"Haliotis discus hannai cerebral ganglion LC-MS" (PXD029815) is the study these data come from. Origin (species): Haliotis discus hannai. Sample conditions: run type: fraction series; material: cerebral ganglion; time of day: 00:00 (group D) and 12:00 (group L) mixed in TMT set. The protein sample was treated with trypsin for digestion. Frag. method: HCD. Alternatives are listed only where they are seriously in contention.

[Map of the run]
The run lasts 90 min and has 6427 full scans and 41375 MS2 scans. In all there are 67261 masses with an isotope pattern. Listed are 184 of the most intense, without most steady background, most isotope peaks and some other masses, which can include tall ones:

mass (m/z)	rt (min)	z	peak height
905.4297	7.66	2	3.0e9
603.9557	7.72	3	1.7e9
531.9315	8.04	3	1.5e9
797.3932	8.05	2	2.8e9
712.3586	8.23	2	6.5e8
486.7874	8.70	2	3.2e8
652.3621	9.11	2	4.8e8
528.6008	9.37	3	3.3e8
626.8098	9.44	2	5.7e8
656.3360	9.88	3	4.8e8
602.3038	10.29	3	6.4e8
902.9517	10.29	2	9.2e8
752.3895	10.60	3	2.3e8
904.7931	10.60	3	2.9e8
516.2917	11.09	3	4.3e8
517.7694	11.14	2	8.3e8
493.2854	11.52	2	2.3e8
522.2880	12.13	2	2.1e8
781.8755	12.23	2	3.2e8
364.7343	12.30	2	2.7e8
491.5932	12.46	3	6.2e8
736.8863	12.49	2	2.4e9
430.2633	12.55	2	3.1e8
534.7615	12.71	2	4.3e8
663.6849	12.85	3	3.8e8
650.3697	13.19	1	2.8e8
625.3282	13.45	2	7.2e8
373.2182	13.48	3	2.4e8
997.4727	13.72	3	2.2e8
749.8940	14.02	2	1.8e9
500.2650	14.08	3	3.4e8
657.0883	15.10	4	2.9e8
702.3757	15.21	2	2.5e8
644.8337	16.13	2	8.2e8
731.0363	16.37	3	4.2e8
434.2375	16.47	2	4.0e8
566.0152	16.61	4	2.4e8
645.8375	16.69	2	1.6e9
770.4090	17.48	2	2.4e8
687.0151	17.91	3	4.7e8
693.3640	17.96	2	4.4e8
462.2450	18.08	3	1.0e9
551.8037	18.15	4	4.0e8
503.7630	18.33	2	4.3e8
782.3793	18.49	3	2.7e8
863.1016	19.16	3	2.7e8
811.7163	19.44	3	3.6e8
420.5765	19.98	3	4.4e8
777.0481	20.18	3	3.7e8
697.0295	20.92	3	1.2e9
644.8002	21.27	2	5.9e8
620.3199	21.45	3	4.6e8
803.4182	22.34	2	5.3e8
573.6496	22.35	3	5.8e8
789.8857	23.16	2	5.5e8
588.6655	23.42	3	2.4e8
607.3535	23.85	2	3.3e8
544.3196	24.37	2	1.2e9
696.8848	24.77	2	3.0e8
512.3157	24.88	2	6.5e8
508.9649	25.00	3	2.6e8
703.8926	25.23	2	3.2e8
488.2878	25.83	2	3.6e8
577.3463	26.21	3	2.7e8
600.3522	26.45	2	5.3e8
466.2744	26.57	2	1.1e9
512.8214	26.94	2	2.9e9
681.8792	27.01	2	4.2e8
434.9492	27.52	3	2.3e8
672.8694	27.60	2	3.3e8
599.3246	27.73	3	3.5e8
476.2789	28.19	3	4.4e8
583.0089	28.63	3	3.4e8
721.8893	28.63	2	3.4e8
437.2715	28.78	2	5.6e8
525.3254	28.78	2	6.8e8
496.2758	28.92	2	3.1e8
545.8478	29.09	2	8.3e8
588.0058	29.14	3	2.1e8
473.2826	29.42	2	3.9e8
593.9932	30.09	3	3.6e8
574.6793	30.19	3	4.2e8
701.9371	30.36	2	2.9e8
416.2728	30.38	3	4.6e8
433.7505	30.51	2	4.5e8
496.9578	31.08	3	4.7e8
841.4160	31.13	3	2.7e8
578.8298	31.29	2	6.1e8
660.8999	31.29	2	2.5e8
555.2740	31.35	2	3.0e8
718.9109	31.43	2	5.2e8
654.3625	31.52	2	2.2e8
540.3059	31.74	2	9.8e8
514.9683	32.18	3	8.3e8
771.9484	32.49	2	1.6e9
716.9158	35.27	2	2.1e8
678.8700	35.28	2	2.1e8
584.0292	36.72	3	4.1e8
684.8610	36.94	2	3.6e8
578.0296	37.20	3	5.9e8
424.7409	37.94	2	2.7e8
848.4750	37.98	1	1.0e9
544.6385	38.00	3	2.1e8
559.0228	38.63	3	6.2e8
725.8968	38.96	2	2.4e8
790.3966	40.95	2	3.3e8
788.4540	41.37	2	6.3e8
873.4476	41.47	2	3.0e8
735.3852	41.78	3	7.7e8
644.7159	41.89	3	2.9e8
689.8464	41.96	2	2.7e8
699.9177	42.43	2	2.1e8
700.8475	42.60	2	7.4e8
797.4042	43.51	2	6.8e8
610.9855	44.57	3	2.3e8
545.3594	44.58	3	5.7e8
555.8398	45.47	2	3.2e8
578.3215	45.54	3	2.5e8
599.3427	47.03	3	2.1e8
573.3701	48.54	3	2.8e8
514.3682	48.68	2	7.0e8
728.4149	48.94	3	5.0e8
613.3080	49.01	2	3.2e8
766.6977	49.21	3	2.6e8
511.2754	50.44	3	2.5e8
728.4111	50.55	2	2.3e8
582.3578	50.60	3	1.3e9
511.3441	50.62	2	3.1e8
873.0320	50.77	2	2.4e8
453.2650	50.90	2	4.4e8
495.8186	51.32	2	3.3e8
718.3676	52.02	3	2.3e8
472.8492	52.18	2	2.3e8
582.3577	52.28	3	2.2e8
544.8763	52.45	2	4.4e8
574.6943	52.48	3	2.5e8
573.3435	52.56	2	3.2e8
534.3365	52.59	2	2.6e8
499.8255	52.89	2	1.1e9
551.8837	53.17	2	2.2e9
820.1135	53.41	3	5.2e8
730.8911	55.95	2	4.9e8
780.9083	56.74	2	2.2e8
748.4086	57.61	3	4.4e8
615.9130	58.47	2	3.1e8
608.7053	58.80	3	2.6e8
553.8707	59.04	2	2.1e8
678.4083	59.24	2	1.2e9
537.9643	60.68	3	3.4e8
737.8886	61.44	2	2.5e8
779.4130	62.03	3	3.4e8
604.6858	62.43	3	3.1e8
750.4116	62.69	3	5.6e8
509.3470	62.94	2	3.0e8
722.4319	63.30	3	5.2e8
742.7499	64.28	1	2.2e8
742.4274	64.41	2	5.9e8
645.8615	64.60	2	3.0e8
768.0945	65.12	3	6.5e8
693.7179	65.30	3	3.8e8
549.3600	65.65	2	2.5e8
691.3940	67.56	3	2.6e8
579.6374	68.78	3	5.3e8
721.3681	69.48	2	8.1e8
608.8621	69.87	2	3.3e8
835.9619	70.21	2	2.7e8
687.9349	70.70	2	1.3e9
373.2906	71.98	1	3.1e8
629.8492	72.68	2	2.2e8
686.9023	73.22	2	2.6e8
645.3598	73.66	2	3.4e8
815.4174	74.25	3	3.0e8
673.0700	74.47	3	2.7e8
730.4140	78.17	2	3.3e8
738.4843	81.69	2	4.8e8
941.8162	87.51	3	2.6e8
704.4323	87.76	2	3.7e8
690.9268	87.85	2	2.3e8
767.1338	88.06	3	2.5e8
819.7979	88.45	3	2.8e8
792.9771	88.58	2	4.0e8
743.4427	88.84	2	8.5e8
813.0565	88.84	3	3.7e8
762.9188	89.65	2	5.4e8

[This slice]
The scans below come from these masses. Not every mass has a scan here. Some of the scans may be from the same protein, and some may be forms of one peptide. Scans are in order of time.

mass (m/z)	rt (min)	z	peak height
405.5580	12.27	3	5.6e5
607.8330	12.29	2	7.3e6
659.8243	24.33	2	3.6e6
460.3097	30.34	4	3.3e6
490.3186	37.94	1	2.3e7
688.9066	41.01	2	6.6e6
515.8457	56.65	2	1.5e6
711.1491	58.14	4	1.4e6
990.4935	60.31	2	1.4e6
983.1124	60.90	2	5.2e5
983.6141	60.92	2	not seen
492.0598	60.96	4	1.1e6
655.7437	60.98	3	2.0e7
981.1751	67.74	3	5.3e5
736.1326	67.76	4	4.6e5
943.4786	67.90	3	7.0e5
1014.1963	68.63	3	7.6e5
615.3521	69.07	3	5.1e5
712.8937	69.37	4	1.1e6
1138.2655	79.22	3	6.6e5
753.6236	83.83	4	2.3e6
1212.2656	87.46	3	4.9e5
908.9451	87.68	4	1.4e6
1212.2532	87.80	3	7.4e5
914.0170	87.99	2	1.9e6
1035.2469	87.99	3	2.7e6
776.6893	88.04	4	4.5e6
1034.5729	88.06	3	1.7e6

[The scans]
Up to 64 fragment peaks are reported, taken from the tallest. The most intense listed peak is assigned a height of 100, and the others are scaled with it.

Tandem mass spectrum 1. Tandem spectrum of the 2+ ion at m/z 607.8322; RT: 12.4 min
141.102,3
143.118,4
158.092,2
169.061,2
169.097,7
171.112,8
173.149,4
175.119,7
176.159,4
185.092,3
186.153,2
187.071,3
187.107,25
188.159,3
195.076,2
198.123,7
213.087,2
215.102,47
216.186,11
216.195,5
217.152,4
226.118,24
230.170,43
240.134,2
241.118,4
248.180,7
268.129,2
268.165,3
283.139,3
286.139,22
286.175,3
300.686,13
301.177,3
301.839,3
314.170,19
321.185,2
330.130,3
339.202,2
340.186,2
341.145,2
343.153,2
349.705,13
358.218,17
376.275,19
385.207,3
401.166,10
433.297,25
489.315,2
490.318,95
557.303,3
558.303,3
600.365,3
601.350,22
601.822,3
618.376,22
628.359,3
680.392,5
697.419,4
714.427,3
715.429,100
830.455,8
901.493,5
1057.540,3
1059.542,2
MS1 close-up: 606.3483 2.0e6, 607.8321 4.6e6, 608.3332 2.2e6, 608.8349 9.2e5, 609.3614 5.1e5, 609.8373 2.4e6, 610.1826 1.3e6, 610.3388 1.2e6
Ion assignments: y1 = 376.275, y2 = 433.297, y3 = 490.318, y4 = 618.376, y5 = 715.429, y5^2 = 358.218, y6 = 830.455, y7 = 901.493, b2 = 215.102, b3 = 314.170, b4 = 385.207, y4-H2O = 600.365, y4-NH3 = 601.350, y5-NH3^2 = 349.705, a2 = 187.107, a3 = 286.175, int. VA-CO = 143.118, int. VA = 171.112, int. DP-CO = 185.092, int. AD = 187.071, int. PQ-CO = 198.123, int. DP = 213.087, int. PQ = 226.118, int. PQG = 283.139, int. DVA = 286.139, int. DPQ = 341.145, int. DVAD = 401.166, tag ion = 230.170
Best hit: VDVADPQGGK(tmt) [firm]
Protein: Allograft inflammatory factor (Q0MUS3, Haliotis discus)

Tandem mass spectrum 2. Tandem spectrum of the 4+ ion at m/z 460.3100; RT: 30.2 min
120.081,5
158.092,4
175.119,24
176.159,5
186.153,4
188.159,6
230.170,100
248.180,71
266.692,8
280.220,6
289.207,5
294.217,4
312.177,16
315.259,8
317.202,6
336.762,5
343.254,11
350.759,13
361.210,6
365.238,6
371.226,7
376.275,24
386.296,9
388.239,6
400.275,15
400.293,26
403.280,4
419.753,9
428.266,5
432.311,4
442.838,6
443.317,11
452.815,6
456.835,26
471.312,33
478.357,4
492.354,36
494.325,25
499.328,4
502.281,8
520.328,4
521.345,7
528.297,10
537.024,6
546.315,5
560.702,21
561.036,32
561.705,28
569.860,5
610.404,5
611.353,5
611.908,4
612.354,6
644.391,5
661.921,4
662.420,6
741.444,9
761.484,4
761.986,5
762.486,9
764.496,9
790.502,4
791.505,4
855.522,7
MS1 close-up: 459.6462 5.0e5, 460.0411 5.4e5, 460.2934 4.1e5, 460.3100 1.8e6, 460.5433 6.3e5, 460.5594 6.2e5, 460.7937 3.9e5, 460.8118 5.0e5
Ion assignments: y1 = 376.275, y2^2 = 266.692, y5 = 855.522, y5^2 = 428.266, y7^2 = 520.328, y8^2 = 569.860, y9^3 = 499.328, b1 = 343.254, b2^2 = 350.759, b3^2 = 400.293, b4^2 = 456.835, b5^2 = 492.354, y3-NH3 = 644.391, y4-NH3 = 741.444, y4-NH3^2 = 371.226, y5-NH3^2 = 419.753, a1 = 315.259, tag ion = 230.170
Best hit: (tmt)-IK(tmt)VIAPPERK(tmt) [firm]
Protein: Actin (Q6U1K1, Haliotis discus)

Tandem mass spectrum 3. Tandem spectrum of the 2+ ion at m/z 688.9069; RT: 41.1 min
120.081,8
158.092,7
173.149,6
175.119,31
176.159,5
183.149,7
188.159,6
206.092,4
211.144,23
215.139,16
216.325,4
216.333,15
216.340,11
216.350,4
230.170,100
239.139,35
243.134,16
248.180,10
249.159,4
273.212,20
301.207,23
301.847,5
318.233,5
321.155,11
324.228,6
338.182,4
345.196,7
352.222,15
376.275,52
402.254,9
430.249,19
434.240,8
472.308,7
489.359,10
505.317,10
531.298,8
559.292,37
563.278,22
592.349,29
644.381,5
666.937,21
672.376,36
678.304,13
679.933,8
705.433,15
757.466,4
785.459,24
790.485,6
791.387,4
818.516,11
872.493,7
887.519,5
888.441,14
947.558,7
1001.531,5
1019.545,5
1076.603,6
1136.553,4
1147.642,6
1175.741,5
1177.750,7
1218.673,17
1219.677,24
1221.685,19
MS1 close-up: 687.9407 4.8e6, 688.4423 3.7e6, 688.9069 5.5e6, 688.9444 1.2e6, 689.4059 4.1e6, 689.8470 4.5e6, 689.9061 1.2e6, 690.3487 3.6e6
Ion assignments: y1 = 376.275, y3 = 592.349, y4 = 705.433, y6 = 947.558, b2 = 430.249, b4 = 672.376, b5 = 785.459, b7 = 1001.531, a2 = 402.254, a4 = 644.381, a5 = 757.466, tag ion = 230.170
Best hit: (tmt)-EALEIDTK(tmt) [tentative]; else (tmt)-EAELIDTK(tmt) [speculative]; else (tmt)-AELEIDTK(tmt) [speculative]
Two adjacent residues could be the other way round.
Protein: Tektin (A0A8F5VSB3, Haliotis discus), if the peptide is right

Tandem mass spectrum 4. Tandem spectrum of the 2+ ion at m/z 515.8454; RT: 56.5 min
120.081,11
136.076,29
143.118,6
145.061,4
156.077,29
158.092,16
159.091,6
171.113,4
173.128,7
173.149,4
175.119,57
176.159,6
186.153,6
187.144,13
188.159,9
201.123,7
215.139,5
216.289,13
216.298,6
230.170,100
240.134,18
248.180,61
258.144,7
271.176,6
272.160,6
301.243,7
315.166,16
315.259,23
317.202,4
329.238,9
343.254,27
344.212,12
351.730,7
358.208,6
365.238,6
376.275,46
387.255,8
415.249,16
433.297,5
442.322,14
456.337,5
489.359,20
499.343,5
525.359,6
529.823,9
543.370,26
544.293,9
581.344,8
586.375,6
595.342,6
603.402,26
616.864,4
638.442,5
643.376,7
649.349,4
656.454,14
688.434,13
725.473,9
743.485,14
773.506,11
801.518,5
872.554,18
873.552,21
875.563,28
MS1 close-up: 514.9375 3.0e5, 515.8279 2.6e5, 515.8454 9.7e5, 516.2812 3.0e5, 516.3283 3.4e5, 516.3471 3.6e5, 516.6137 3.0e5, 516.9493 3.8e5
Ion assignments: y1 = 175.119, y6 = 688.434, b1 = 343.254, b2 = 456.337, b3 = 543.370, b5 = 743.485, y1-NH3 = 158.092, y2-NH3 = 271.176, b3-H2O = 525.359, b5-H2O = 725.473, a1 = 315.259, tag ion = 230.170
Best hit: (tmt)-LISSLIR [good]
Protein: Hormone-sensitive lipase (A0A7T1TTC5, Haliotis discus)

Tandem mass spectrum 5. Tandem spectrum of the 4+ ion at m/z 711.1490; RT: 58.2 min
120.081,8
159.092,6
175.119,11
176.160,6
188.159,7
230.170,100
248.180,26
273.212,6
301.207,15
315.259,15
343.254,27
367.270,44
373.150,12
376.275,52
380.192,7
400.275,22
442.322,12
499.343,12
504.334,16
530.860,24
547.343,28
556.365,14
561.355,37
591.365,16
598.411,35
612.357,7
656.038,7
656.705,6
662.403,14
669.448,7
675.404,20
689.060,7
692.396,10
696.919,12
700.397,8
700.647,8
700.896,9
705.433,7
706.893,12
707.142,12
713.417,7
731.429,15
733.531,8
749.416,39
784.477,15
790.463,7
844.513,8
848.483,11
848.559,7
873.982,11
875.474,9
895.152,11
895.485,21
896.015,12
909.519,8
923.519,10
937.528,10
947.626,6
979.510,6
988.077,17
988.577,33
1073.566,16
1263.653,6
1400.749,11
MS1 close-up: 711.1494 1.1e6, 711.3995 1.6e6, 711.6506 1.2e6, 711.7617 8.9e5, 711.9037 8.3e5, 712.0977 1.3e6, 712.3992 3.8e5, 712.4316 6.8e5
Ion assignments: y1 = 376.275, y2 = 504.334, y3 = 561.355, y4 = 692.396, y5 = 749.416, y6 = 848.483, b1 = 301.207, b2 = 400.275, b3 = 547.343, b5 = 731.429, b6 = 844.513, b11^2 = 705.433, b5-H2O = 713.417, b11-NH3^2 = 696.919, a1 = 273.212, precursor-NH3^4 = 706.893, immonium F = 120.081, tag ion = 230.170, precursor-NH3^4+i = 707.142
Best hit: (tmt)-AVFPSIVGRPRH(ox)QGVM(ox)VGMGQK(tmt) [firm]
Protein: Actin (Q6U1K1, Haliotis discus)

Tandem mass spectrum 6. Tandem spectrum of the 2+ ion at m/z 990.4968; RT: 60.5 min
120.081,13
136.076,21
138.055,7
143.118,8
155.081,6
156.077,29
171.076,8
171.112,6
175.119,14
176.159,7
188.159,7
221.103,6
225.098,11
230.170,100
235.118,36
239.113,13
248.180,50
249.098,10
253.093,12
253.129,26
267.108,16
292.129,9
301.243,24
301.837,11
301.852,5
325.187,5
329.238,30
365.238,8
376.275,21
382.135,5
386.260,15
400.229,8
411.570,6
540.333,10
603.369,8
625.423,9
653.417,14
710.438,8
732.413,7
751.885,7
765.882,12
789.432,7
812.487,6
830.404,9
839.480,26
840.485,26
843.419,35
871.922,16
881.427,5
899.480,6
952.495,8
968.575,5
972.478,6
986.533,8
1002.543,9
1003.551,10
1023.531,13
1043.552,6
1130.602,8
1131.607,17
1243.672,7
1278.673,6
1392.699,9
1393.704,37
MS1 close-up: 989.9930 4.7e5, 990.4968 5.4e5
Ion assignments: b1 = 329.238, b2 = 386.260, b4 = 540.333, b5 = 653.417, b6 = 710.438, b7 = 839.480, b8 = 1002.543, b9 = 1130.602, b11 = 1392.699, a1 = 301.243, a5 = 625.423, int. GPGL = 325.187, int. DHE = 382.135, immonium F = 120.081, immonium Y = 136.076, tag ion = 230.170, b7+i = 840.485, b8+i = 1003.551, b9+i = 1131.607, b11+i = 1393.704
Best hit: (tmt)-VGPGLGEYQFDHETLS picked at isotope +2 [firm]
Protein: Ferritin (E2E9D9, Haliotis discus)

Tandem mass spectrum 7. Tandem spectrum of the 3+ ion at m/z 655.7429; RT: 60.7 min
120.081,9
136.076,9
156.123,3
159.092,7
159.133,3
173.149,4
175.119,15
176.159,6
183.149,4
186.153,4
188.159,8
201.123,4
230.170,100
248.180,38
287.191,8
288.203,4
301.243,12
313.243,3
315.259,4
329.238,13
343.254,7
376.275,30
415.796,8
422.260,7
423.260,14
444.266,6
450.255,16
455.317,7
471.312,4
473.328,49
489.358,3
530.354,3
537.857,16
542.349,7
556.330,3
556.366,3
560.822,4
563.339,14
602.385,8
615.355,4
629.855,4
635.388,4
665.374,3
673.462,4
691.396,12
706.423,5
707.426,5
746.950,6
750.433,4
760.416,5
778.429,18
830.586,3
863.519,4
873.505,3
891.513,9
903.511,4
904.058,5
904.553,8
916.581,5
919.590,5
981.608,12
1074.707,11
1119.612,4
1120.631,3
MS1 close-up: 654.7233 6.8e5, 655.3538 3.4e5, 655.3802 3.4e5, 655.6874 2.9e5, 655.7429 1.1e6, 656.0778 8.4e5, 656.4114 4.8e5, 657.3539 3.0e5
Ion assignments: y1 = 376.275, y2 = 473.328, y3 = 830.586, y3^2 = 415.796, y5 = 1074.707, y5^2 = 537.857, b1 = 287.191, b2 = 450.255, b3 = 563.339, b4 = 691.396, b5 = 778.429, b6 = 891.513, b9^2 = 746.950, y2-H2O = 455.317, b5-H2O = 760.416, b6-H2O = 873.505, a2 = 422.260, a5 = 750.433, a6 = 863.519, int. PFK(tmt) = 602.385, immonium F = 120.081, immonium Y = 136.076, tag ion = 230.170
Best hit: (tmt)-GYIQSLPFK(tmt)PK(tmt) [firm]
Protein: Mitogen-activated protein kinase (A0A5J6A8W7, Haliotis discus)

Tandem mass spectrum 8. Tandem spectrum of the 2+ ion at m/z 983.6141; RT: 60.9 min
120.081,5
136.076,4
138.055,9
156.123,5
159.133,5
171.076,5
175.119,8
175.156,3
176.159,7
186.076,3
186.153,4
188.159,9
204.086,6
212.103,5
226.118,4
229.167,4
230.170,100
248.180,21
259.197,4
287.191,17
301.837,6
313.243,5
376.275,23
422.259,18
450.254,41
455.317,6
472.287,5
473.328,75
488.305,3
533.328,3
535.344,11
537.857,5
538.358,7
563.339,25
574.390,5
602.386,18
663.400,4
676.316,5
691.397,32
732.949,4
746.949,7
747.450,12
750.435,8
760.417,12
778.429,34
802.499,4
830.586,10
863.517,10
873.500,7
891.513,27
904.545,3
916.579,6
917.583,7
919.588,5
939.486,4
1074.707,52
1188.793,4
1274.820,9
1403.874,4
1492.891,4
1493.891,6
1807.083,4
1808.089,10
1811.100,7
Ion assignments: y1 = 376.275, y2 = 473.328, y3 = 830.586, y5 = 1074.707, y5^2 = 537.857, y7 = 1274.820, b1 = 287.191, b2 = 450.254, b3 = 563.339, b4 = 691.397, b5 = 778.429, b6 = 891.513, b9 = 1492.891, b9^2 = 746.949, y2-H2O = 455.317, b5-H2O = 760.417, b6-H2O = 873.500, a1 = 259.197, a2 = 422.259, a3 = 535.344, a4 = 663.400, a5 = 750.435, a6 = 863.517, int. PFK(tmt) = 602.386, immonium F = 120.081, immonium Y = 136.076, tag ion = 230.170, y5^2+i = 538.358, b9^2+i = 747.450, b9+i = 1493.891
Best hit: (tmt)-GYIQSLPFK(tmt)PK(tmt) picked at isotope +1 [firm]
Protein: Mitogen-activated protein kinase (A0A5J6A8W7, Haliotis discus)

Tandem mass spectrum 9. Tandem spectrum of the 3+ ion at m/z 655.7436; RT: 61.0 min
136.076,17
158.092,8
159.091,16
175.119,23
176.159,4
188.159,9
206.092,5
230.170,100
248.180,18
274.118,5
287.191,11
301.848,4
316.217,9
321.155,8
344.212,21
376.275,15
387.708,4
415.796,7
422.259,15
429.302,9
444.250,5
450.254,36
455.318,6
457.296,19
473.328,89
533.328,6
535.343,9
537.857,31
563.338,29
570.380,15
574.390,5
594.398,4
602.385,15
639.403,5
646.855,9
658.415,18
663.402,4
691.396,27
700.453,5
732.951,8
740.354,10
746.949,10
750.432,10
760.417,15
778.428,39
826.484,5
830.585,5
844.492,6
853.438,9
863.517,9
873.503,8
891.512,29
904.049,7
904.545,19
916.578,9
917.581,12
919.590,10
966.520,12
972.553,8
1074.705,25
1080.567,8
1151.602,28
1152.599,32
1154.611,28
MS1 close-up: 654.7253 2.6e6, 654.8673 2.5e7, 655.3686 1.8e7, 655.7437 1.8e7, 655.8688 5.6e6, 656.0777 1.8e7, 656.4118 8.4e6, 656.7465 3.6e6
Same precursor as scan 7 and at about the same time. The peaks in common include scan 7's b6, b9^2, y1, y2, y3, y3^2, y5 and y5^2.
Ion assignments: y1 = 376.275, y2 = 473.328, y3 = 830.585, y3^2 = 415.796, y5 = 1074.705, y5^2 = 537.857, y6^2 = 594.398, b1 = 287.191, b2 = 450.254, b3 = 563.338, b4 = 691.396, b5 = 778.428, b6 = 891.512, b9^2 = 746.949, y2-H2O = 455.318, b5-H2O = 760.417, b6-H2O = 873.503, a2 = 422.259, a3 = 535.343, a4 = 663.402, a5 = 750.432, a6 = 863.517, int. PFK(tmt) = 602.385, immonium Y = 136.076, tag ion = 230.170
Best hit: (tmt)-GYIQSLPFK(tmt)PK(tmt) [firm]
Protein: Mitogen-activated protein kinase (A0A5J6A8W7, Haliotis discus)

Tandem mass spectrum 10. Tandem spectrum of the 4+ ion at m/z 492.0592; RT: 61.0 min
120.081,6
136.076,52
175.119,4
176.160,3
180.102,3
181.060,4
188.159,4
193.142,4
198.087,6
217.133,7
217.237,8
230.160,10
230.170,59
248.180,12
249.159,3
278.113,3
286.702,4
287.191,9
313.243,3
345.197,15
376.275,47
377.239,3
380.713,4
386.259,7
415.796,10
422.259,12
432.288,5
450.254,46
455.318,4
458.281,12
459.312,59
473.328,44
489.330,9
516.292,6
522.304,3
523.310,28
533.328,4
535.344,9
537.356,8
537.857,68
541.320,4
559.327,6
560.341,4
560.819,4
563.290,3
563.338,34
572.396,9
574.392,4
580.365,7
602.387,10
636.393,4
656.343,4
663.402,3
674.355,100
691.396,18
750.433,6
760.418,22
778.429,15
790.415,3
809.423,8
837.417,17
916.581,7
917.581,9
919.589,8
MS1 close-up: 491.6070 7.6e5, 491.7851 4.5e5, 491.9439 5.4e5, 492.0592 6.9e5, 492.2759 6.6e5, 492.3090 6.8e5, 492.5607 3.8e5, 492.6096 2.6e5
The same neutral mass as scan 7, in a different charge state and at about the same time. The peaks in common include scan 7's b2, b3, b4, b5, y1, y2, y3^2 and y5^2.
Ion assignments: y1 = 376.275, y2 = 473.328, y3^2 = 415.796, y4^2 = 489.330, y5^2 = 537.857, b1 = 287.191, b2 = 450.254, b3 = 563.338, b4 = 691.396, b5 = 778.429, y2-H2O = 455.318, b5-H2O = 760.418, a2 = 422.259, a3 = 535.344, a4 = 663.402, a5 = 750.433, int. PFK(tmt) = 602.387, immonium F = 120.081, immonium Y = 136.076, tag ion = 230.170
Best hit: (tmt)-GYIQSLPFK(tmt)PK(tmt) [firm]
Protein: Mitogen-activated protein kinase (A0A5J6A8W7, Haliotis discus)

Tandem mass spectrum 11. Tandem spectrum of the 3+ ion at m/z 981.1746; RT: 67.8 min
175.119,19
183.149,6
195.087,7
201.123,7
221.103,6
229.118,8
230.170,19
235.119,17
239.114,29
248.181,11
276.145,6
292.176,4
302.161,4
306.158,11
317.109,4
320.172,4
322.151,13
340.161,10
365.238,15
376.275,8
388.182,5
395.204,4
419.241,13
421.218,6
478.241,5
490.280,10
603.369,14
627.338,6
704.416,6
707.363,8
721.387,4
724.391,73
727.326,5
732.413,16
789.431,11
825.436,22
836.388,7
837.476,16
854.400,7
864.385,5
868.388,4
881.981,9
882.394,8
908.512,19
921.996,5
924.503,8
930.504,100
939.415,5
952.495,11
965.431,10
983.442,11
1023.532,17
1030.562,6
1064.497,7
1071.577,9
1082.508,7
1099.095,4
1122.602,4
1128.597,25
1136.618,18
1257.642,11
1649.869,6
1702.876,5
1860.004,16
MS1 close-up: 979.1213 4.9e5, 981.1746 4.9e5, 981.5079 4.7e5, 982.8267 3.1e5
Ion assignments: y1 = 175.119, y2 = 306.158, y3 = 419.241, y4 = 490.280, y5 = 627.338, y6 = 724.391, y7 = 837.476, y8 = 908.512, y9 = 1071.577, y10 = 1128.597, y11 = 1257.642, y6-NH3 = 707.363, int. SGDG = 317.109, int. THT-H2O = 322.151, int. THT = 340.161, int. GVTH = 395.204, tag ion = 230.170
Best hit: (tmt)-LDSGDGVTHTVPIYEGYALPHAIMR [good]
Protein: Actin (Q6U1K1, Haliotis discus)

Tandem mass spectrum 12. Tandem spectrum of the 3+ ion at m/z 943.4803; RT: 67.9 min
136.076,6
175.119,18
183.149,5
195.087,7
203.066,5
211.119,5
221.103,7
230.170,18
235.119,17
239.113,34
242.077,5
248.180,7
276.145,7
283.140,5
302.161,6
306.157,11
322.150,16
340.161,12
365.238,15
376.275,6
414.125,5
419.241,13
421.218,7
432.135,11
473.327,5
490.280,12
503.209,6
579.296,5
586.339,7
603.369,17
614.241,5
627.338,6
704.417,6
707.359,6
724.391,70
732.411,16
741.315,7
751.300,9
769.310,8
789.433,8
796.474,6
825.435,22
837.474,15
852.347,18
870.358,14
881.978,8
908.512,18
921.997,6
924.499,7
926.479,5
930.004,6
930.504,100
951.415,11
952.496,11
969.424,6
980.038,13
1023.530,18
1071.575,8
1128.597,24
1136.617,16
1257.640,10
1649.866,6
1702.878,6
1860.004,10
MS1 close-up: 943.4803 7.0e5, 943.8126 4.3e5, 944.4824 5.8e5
Against scan 11, this peptide measures about 113.08 Da lighter. Shared peaks include scan 11's y4, y5, y6, y7, y8, y9, y10 and y11.
Ion assignments: y1 = 175.119, y2 = 306.157, y3 = 419.241, y4 = 490.280, y5 = 627.338, y6 = 724.391, y7 = 837.474, y8 = 908.512, y9 = 1071.575, y10 = 1128.597, y11 = 1257.640, y6-NH3 = 707.359, int. THT-H2O = 322.150, int. THT = 340.161, immonium Y = 136.076, tag ion = 230.170
Best hit: (tmt)-DSGDGVTHTVPIYEGYALPHAIMR [good]
Protein: Actin (Q6U1K1, Haliotis discus)

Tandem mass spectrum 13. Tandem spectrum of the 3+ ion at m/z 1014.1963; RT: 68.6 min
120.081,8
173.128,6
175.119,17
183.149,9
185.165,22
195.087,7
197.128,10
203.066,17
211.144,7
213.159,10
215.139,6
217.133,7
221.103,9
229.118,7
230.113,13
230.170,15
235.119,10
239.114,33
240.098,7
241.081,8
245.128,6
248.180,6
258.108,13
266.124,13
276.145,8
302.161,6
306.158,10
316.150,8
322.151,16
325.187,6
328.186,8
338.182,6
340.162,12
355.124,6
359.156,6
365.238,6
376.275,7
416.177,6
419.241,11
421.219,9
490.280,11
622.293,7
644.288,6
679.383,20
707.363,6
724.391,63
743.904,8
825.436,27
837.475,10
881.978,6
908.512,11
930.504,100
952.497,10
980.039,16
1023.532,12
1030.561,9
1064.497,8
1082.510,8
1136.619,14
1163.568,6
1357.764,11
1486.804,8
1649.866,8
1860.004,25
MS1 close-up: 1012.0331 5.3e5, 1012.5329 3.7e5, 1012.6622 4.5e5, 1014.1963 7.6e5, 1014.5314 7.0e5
Compared with scan 11, this peptide measures about 99.07 Da heavier. The peaks in common include scan 11's y1, y2, y3, y4, y6, y7 and y8.
Ion assignments: y1 = 175.119, y2 = 306.158, y3 = 419.241, y4 = 490.280, y6 = 724.391, y7 = 837.475, y8 = 908.512, y6-NH3 = 707.363, tag ion = 230.170
Best hit: (tmt)-VLDSGDGVTHTVPIYEGYALPHAIMR [good]
Protein: Actin (Q6U1K1, Haliotis discus)

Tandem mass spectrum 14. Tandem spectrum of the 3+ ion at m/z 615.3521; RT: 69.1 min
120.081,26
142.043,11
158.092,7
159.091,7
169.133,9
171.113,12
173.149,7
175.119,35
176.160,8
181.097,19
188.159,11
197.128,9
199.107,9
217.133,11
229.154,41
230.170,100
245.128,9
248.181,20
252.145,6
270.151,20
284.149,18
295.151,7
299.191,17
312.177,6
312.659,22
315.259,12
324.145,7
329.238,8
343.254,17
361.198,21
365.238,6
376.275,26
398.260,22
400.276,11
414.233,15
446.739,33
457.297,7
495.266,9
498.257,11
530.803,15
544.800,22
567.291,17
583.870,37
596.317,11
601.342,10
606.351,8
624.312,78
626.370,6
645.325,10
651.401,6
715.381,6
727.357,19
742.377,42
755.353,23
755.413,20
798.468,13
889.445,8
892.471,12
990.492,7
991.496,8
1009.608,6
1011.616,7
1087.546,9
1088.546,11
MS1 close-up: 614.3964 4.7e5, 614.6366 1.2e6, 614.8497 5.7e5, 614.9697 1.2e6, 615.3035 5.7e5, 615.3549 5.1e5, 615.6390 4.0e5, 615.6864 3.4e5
Ion assignments: y2 = 229.154, b1 = 329.238, b2 = 400.276, b4 = 626.370, b5 = 755.413, b6 = 892.471, b6^2 = 446.739, b7^2 = 495.266, b8^2 = 544.800, b9^2 = 601.342, tag ion = 230.170
Best hit: (tmt)-VAPEEHPVLLTEAPL [firm]
Protein: Actin (Q6U1K1, Haliotis discus)

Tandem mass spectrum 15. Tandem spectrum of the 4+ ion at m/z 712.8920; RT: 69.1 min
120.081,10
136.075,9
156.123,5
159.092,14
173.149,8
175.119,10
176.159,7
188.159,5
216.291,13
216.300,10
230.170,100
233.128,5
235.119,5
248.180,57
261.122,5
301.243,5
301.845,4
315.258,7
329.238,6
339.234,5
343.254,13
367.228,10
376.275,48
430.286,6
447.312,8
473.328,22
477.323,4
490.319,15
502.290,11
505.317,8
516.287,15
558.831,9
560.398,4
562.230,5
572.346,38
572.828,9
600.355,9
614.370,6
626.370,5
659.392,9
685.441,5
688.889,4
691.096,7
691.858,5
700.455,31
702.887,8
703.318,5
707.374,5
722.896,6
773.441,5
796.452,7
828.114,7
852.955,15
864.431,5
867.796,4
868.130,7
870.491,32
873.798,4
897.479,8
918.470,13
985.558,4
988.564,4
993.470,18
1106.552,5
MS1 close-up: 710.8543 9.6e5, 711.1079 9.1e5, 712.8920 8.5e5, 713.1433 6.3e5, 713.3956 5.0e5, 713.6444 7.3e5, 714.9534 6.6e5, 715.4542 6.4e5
Ion assignments: y1 = 376.275, y11^3 = 502.290, b1 = 329.238, b6 = 918.470, a1 = 301.243, immonium F = 120.081, immonium W = 159.092, tag ion = 230.170
Best hit: (tmt)-VWSVGC(cam)ILAEMLSNRPLFP(ox)GK(tmt) [speculative]; else (tmt)-VWSVGC(cam)ILAEM(ox)LSNRPLFPGK(tmt) [speculative]
Localization is not certain.
Protein: Mitogen-activated protein kinase (A0A5J6A8W7, Haliotis discus), if the peptide is right

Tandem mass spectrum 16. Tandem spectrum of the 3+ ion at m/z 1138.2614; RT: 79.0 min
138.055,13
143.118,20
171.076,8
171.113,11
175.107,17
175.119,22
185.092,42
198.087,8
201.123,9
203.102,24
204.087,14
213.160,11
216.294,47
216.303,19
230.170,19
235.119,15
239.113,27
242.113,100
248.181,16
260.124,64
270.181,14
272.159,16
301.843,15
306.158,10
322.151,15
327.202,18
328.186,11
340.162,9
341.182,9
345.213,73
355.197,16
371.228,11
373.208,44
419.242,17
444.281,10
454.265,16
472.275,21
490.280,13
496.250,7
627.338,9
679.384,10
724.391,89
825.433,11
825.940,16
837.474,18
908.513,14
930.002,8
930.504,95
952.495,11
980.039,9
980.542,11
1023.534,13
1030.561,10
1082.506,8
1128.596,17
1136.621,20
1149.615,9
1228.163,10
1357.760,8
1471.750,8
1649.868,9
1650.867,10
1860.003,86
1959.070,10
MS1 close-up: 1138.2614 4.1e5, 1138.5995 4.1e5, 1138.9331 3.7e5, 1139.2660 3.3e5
Compared with scan 13, the neutral mass is about 372.20 Da heavier. Shared peaks include that scan's y1, y2, y3, y4, y6, y7 and y8.
Ion assignments: y1 = 175.119, y2 = 306.158, y3 = 419.242, y4 = 490.280, y5 = 627.338, y6 = 724.391, y7 = 837.474, y8 = 908.513, y10 = 1128.596, tag ion = 230.170
Best hit: (tmt)-TTGIVLDSGDGVTHTVPIYEGYALPHAIMR [good]
Protein: Actin (Q6U1K1, Haliotis discus)

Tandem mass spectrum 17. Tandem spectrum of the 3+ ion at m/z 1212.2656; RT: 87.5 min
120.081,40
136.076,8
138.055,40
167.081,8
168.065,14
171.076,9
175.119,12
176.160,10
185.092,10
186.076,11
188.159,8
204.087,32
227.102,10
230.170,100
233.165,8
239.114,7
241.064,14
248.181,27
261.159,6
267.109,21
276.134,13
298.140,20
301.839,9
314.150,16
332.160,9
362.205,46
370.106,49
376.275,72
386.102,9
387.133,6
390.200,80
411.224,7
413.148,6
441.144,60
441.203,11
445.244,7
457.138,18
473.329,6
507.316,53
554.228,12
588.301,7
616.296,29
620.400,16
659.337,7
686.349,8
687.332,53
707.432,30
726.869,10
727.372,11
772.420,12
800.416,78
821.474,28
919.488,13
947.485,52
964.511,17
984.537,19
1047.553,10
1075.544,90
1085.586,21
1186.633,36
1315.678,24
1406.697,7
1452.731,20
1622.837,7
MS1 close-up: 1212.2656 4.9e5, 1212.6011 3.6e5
Ion assignments: y1 = 376.275, y2 = 507.316, y3 = 620.400, y4 = 707.432, y5 = 821.474, y6 = 984.537, y7 = 1085.586, y8 = 1186.633, y9 = 1315.678, y10 = 1452.731, y10^2 = 726.869, y12 = 1622.837, b1 = 390.200, b3 = 616.296, b4 = 687.332, b5 = 800.416, b6 = 947.485, b7 = 1075.544, b10 = 1406.697, a1 = 362.205, a3 = 588.301, a4 = 659.337, a5 = 772.420, a6 = 919.488, a7 = 1047.553, int. PS-H2O = 167.081, int. PS = 185.092, int. PE = 227.102, int. LF-CO = 233.165, int. HE-CO = 239.114, int. LF = 261.159, int. HE = 267.109, int. FQ = 276.134, int. PEA = 298.140, int. PSF-H2O = 314.150, int. PSF = 332.160, int. PEAL = 411.224, int. PSFL = 445.244, int. PEALFQ = 686.349, immonium F = 120.081, immonium Y = 136.076, tag ion = 230.170, y10^2+i = 727.372
Best hit: (tmt)-C(cam)PEALFQPSFLGM(ox)ESAGIHETTYNSIMK(tmt) picked at isotope +2 [good]
Protein: Actin (Q6U1K1, Haliotis discus)

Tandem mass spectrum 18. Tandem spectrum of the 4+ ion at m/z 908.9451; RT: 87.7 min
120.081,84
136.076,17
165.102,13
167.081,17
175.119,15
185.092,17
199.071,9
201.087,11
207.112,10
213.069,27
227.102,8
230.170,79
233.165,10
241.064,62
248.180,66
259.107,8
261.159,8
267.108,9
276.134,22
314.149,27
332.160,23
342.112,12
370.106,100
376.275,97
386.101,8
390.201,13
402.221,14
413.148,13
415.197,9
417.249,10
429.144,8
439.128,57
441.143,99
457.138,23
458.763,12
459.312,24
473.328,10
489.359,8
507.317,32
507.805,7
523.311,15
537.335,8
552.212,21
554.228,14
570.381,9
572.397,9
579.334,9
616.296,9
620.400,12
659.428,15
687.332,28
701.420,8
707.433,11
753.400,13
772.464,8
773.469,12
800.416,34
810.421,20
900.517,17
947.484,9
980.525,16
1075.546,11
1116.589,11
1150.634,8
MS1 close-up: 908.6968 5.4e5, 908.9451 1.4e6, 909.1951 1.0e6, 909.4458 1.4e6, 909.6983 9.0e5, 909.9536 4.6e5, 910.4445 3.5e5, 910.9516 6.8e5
Ion assignments: y1 = 376.275, y2 = 507.317, y3 = 620.400, y4 = 707.433, b1 = 390.201, b3 = 616.296, b4 = 687.332, b5 = 800.416, b6 = 947.484, b7 = 1075.546, int. PSF-H2O = 314.149, int. PSF = 332.160, immonium F = 120.081, immonium Y = 136.076, tag ion = 230.170
Best hit: (tmt)-C(cam)PEALFQPSFLGM(ox)ESAGIHETTYNSIMK(tmt) [good]
Protein: Actin (Q6U1K1, Haliotis discus)

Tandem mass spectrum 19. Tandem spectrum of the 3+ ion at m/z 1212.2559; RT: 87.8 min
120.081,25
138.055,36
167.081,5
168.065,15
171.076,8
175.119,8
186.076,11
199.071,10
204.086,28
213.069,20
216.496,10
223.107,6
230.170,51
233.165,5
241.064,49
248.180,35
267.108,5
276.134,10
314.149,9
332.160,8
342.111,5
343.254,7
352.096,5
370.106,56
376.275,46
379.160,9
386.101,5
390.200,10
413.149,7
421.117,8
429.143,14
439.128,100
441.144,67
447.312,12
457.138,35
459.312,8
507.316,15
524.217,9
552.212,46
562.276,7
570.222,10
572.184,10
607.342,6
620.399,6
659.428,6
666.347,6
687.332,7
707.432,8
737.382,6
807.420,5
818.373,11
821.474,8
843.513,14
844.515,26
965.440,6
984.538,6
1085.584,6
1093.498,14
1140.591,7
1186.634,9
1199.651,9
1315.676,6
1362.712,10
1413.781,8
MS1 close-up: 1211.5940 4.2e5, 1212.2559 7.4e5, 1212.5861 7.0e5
Ion assignments: y1 = 376.275, y2 = 507.316, y3 = 620.399, y4 = 707.432, y5 = 821.474, y6 = 984.538, y7 = 1085.584, y8 = 1186.634, y9 = 1315.676, b1 = 390.200, b4 = 687.332, immonium F = 120.081, tag ion = 230.170
Best hit: (tmt)-C(cam)PEALFQPSFLGM(ox)ESAGIHETTYNSIMK(tmt) picked at isotope +2 [tentative]; else (tmt)-C(cam)PEALFQ(deam)PSFLGM(ox)ESAGIHETTYNSIMK(tmt) picked at isotope +1 [speculative]; else (tmt)-C(cam)PEALFQP(ox)SFLGMESAGIHETTYNSIMK(tmt) picked at isotope +2 [speculative]
Protein: Actin (Q6U1K1, Haliotis discus)

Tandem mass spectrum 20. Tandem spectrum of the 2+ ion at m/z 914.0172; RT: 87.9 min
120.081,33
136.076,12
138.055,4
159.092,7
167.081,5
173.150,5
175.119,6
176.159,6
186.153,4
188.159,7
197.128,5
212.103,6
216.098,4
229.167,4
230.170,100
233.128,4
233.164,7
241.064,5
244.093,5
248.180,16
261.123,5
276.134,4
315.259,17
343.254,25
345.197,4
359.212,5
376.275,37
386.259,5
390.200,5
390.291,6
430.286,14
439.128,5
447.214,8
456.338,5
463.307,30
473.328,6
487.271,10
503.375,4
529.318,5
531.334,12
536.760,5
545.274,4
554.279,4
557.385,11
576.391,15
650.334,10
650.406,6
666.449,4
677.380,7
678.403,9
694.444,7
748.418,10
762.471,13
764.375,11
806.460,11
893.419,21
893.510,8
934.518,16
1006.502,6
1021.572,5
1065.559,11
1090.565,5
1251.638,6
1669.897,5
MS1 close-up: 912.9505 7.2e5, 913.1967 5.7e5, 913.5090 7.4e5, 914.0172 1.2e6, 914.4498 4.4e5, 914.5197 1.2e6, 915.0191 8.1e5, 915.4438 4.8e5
Ion assignments: y1 = 376.275, y2 = 463.307, y3 = 576.391, y4 = 762.471, y5 = 893.510, y6 = 1021.572, b1 = 343.254, b2 = 430.286, b3 = 531.334, b4 = 678.403, b5 = 806.460, b6 = 934.518, b7 = 1065.559, b8 = 1251.638, a1 = 315.259, a4 = 650.406, int. FQ = 276.134, immonium F = 120.081, immonium W = 159.092, tag ion = 230.170
Best hit: (tmt)-LSTFQQMWISK(tmt) [firm]
Protein: Actin (Q6U1K1, Haliotis discus)

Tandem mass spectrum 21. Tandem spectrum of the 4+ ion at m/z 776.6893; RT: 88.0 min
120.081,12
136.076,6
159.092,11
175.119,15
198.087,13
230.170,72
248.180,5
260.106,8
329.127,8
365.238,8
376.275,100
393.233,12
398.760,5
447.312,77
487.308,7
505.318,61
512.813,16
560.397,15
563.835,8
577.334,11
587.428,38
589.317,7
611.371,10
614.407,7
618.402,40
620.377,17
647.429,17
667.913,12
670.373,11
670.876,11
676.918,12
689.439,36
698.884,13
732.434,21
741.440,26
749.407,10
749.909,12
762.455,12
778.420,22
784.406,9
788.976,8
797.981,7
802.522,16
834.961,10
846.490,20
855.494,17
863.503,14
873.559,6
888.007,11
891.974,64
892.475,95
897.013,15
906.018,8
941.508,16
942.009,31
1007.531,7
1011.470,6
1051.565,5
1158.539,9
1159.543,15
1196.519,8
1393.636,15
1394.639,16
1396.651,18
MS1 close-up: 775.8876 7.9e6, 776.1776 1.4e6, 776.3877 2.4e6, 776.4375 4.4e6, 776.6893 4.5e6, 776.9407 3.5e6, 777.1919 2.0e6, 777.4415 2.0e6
Ion assignments: y1 = 376.275, y2 = 505.318, y3 = 618.402, y4 = 689.439, y5 = 802.522, y6 = 873.559, b1 = 587.428, b5^2 = 512.813, b6^2 = 577.334, b7^2 = 670.373, b8^2 = 698.884, b9^2 = 749.407, b12^2 = 891.974, b13^2 = 941.508, y2-H2O = 487.308, immonium W = 159.092, tag ion = 230.170, b7^2+i = 670.876, b9^2+i = 749.909, b12^2+i = 892.475, b13^2+i = 942.009
Best hit: (tmt)-K(tmt)PPQDEWGTGLDVMQSALALEK(tmt) picked at isotope +3 [good]
Protein: Ferritin (E2E9D9, Haliotis discus)

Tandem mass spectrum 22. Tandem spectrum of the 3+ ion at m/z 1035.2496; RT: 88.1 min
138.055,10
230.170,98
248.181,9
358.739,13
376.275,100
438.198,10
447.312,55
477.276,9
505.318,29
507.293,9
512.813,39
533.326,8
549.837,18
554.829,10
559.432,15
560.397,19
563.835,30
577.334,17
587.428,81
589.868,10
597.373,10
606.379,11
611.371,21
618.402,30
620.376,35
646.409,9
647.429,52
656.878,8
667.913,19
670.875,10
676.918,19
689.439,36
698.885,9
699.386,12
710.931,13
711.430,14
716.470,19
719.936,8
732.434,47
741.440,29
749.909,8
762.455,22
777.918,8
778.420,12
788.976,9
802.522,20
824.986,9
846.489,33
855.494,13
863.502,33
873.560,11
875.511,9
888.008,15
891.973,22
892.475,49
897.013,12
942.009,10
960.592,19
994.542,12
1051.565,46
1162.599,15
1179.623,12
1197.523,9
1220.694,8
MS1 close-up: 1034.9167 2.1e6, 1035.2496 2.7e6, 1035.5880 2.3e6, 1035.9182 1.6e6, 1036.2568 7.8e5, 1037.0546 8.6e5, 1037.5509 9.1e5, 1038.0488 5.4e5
Ion assignments: y1 = 376.275, y2 = 505.318, y3 = 618.402, y4 = 689.439, y5 = 802.522, y6 = 873.560, y7 = 960.592, b1 = 587.428, b5^2 = 512.813, b6^2 = 577.334, b8^2 = 698.885, b10^2 = 777.918, b12^2 = 891.973, a1 = 559.432, int. PPQD = 438.198, tag ion = 230.170, b8^2+i = 699.386, b10^2+i = 778.420, b12^2+i = 892.475
Best hit: (tmt)-K(tmt)PPQDEWGTGLDVMQSALALEK(tmt) picked at isotope +3 [good]
Protein: Ferritin (E2E9D9, Haliotis discus)

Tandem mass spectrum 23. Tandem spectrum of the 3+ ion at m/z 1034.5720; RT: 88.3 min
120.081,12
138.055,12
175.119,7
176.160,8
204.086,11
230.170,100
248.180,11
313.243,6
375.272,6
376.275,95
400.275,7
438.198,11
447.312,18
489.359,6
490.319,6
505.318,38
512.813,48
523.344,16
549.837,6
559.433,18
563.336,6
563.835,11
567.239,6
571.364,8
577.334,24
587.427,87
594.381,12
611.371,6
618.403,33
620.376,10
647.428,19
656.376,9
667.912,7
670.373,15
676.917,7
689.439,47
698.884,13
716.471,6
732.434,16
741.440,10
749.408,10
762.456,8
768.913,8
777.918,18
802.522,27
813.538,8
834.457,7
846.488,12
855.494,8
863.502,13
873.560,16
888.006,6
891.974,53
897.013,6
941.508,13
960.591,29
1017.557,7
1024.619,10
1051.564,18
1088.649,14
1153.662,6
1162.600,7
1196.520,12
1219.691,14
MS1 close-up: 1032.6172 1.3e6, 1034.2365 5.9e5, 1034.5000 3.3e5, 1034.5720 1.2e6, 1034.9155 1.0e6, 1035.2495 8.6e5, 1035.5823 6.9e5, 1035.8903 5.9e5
Ion assignments: y1 = 376.275, y2 = 505.318, y3 = 618.403, y4 = 689.439, y5 = 802.522, y6 = 873.560, y7 = 960.591, y8 = 1088.649, y9 = 1219.691, b1 = 587.427, b5 = 1024.619, b5^2 = 512.813, b6 = 1153.662, b6^2 = 577.334, b7^2 = 670.373, b8^2 = 698.884, b9^2 = 749.408, b10^2 = 777.918, b11^2 = 834.457, b12^2 = 891.974, b13^2 = 941.508, b10-H2O^2 = 768.913, a1 = 559.433, int. PPQD = 438.198, int. PPQDE = 567.239, tag ion = 230.170
Best hit: (tmt)-K(tmt)PPQDEWGTGLDVMQSALALEK(tmt) picked at isotope +1 [firm]
Protein: Ferritin (E2E9D9, Haliotis discus)

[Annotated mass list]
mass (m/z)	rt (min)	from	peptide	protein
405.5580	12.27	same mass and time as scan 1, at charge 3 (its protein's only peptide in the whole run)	VDVADPQGGK(tmt)	Allograft inflammatory factor (Q0MUS3) (rests on one peptide)
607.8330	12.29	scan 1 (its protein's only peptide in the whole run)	VDVADPQGGK(tmt)	Allograft inflammatory factor (Q0MUS3) (rests on one peptide)
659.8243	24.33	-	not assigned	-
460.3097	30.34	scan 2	(tmt)-IK(tmt)VIAPPERK(tmt)	Actin (Q6U1K1)
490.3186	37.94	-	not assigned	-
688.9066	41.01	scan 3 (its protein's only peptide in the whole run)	(tmt)-EALEIDTK(tmt) (uncertain)	Tektin (A0A8F5VSB3), if the peptide is right (rests on one peptide)
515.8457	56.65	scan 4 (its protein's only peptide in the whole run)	(tmt)-LISSLIR	Hormone-sensitive lipase (A0A7T1TTC5) (rests on one peptide)
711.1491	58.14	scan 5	(tmt)-AVFPSIVGRPRH(ox)QGVM(ox)VGMGQK(tmt)	Actin (Q6U1K1)
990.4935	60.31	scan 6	(tmt)-VGPGLGEYQFDHETLS picked at isotope +2	Ferritin (E2E9D9)
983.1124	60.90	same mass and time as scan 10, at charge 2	(tmt)-GYIQSLPFK(tmt)PK(tmt)	Mitogen-activated protein kinase (A0A5J6A8W7)
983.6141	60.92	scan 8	(tmt)-GYIQSLPFK(tmt)PK(tmt) picked at isotope +1	Mitogen-activated protein kinase (A0A5J6A8W7)
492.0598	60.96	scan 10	(tmt)-GYIQSLPFK(tmt)PK(tmt)	Mitogen-activated protein kinase (A0A5J6A8W7)
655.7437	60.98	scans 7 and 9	(tmt)-GYIQSLPFK(tmt)PK(tmt)	Mitogen-activated protein kinase (A0A5J6A8W7)
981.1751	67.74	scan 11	(tmt)-LDSGDGVTHTVPIYEGYALPHAIMR	Actin (Q6U1K1)
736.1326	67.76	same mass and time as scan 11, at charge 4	(tmt)-LDSGDGVTHTVPIYEGYALPHAIMR	Actin (Q6U1K1)
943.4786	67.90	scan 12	(tmt)-DSGDGVTHTVPIYEGYALPHAIMR	Actin (Q6U1K1)
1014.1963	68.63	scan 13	(tmt)-VLDSGDGVTHTVPIYEGYALPHAIMR	Actin (Q6U1K1)
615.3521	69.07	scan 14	(tmt)-VAPEEHPVLLTEAPL	Actin (Q6U1K1)
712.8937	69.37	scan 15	(tmt)-VWSVGC(cam)ILAEMLSNRPLFP(ox)GK(tmt) (only a guess)	Mitogen-activated protein kinase (A0A5J6A8W7), if the peptide is right
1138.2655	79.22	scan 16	(tmt)-TTGIVLDSGDGVTHTVPIYEGYALPHAIMR	Actin (Q6U1K1)
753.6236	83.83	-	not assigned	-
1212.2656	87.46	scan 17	(tmt)-C(cam)PEALFQPSFLGM(ox)ESAGIHETTYNSIMK(tmt) picked at isotope +2	Actin (Q6U1K1)
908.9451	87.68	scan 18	(tmt)-C(cam)PEALFQPSFLGM(ox)ESAGIHETTYNSIMK(tmt)	Actin (Q6U1K1)
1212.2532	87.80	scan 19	(tmt)-C(cam)PEALFQPSFLGM(ox)ESAGIHETTYNSIMK(tmt) picked at isotope +2 (modification uncertain)	Actin (Q6U1K1)
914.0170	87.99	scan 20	(tmt)-LSTFQQMWISK(tmt)	Actin (Q6U1K1)
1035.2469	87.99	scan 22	(tmt)-K(tmt)PPQDEWGTGLDVMQSALALEK(tmt) picked at isotope +3	Ferritin (E2E9D9)
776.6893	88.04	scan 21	(tmt)-K(tmt)PPQDEWGTGLDVMQSALALEK(tmt) picked at isotope +3	Ferritin (E2E9D9)
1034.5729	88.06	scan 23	(tmt)-K(tmt)PPQDEWGTGLDVMQSALALEK(tmt) picked at isotope +1	Ferritin (E2E9D9)

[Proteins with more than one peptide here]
- Scans 2, 5, 11, 12, 13, 14, 16, 17, 18, 19 and 20: 9 peptides of Actin (Q6U1K1, Haliotis discus). These scans cover residues 30-51, 97-111, 149-178, 258-285, 328-337 and 350-360 of its 376 residues.
- Scans 6, 21, 22 and 23: 2 peptides of Ferritin (E2E9D9, Haliotis discus). These scans cover residues 85-106 and 156-171 of its 171 residues.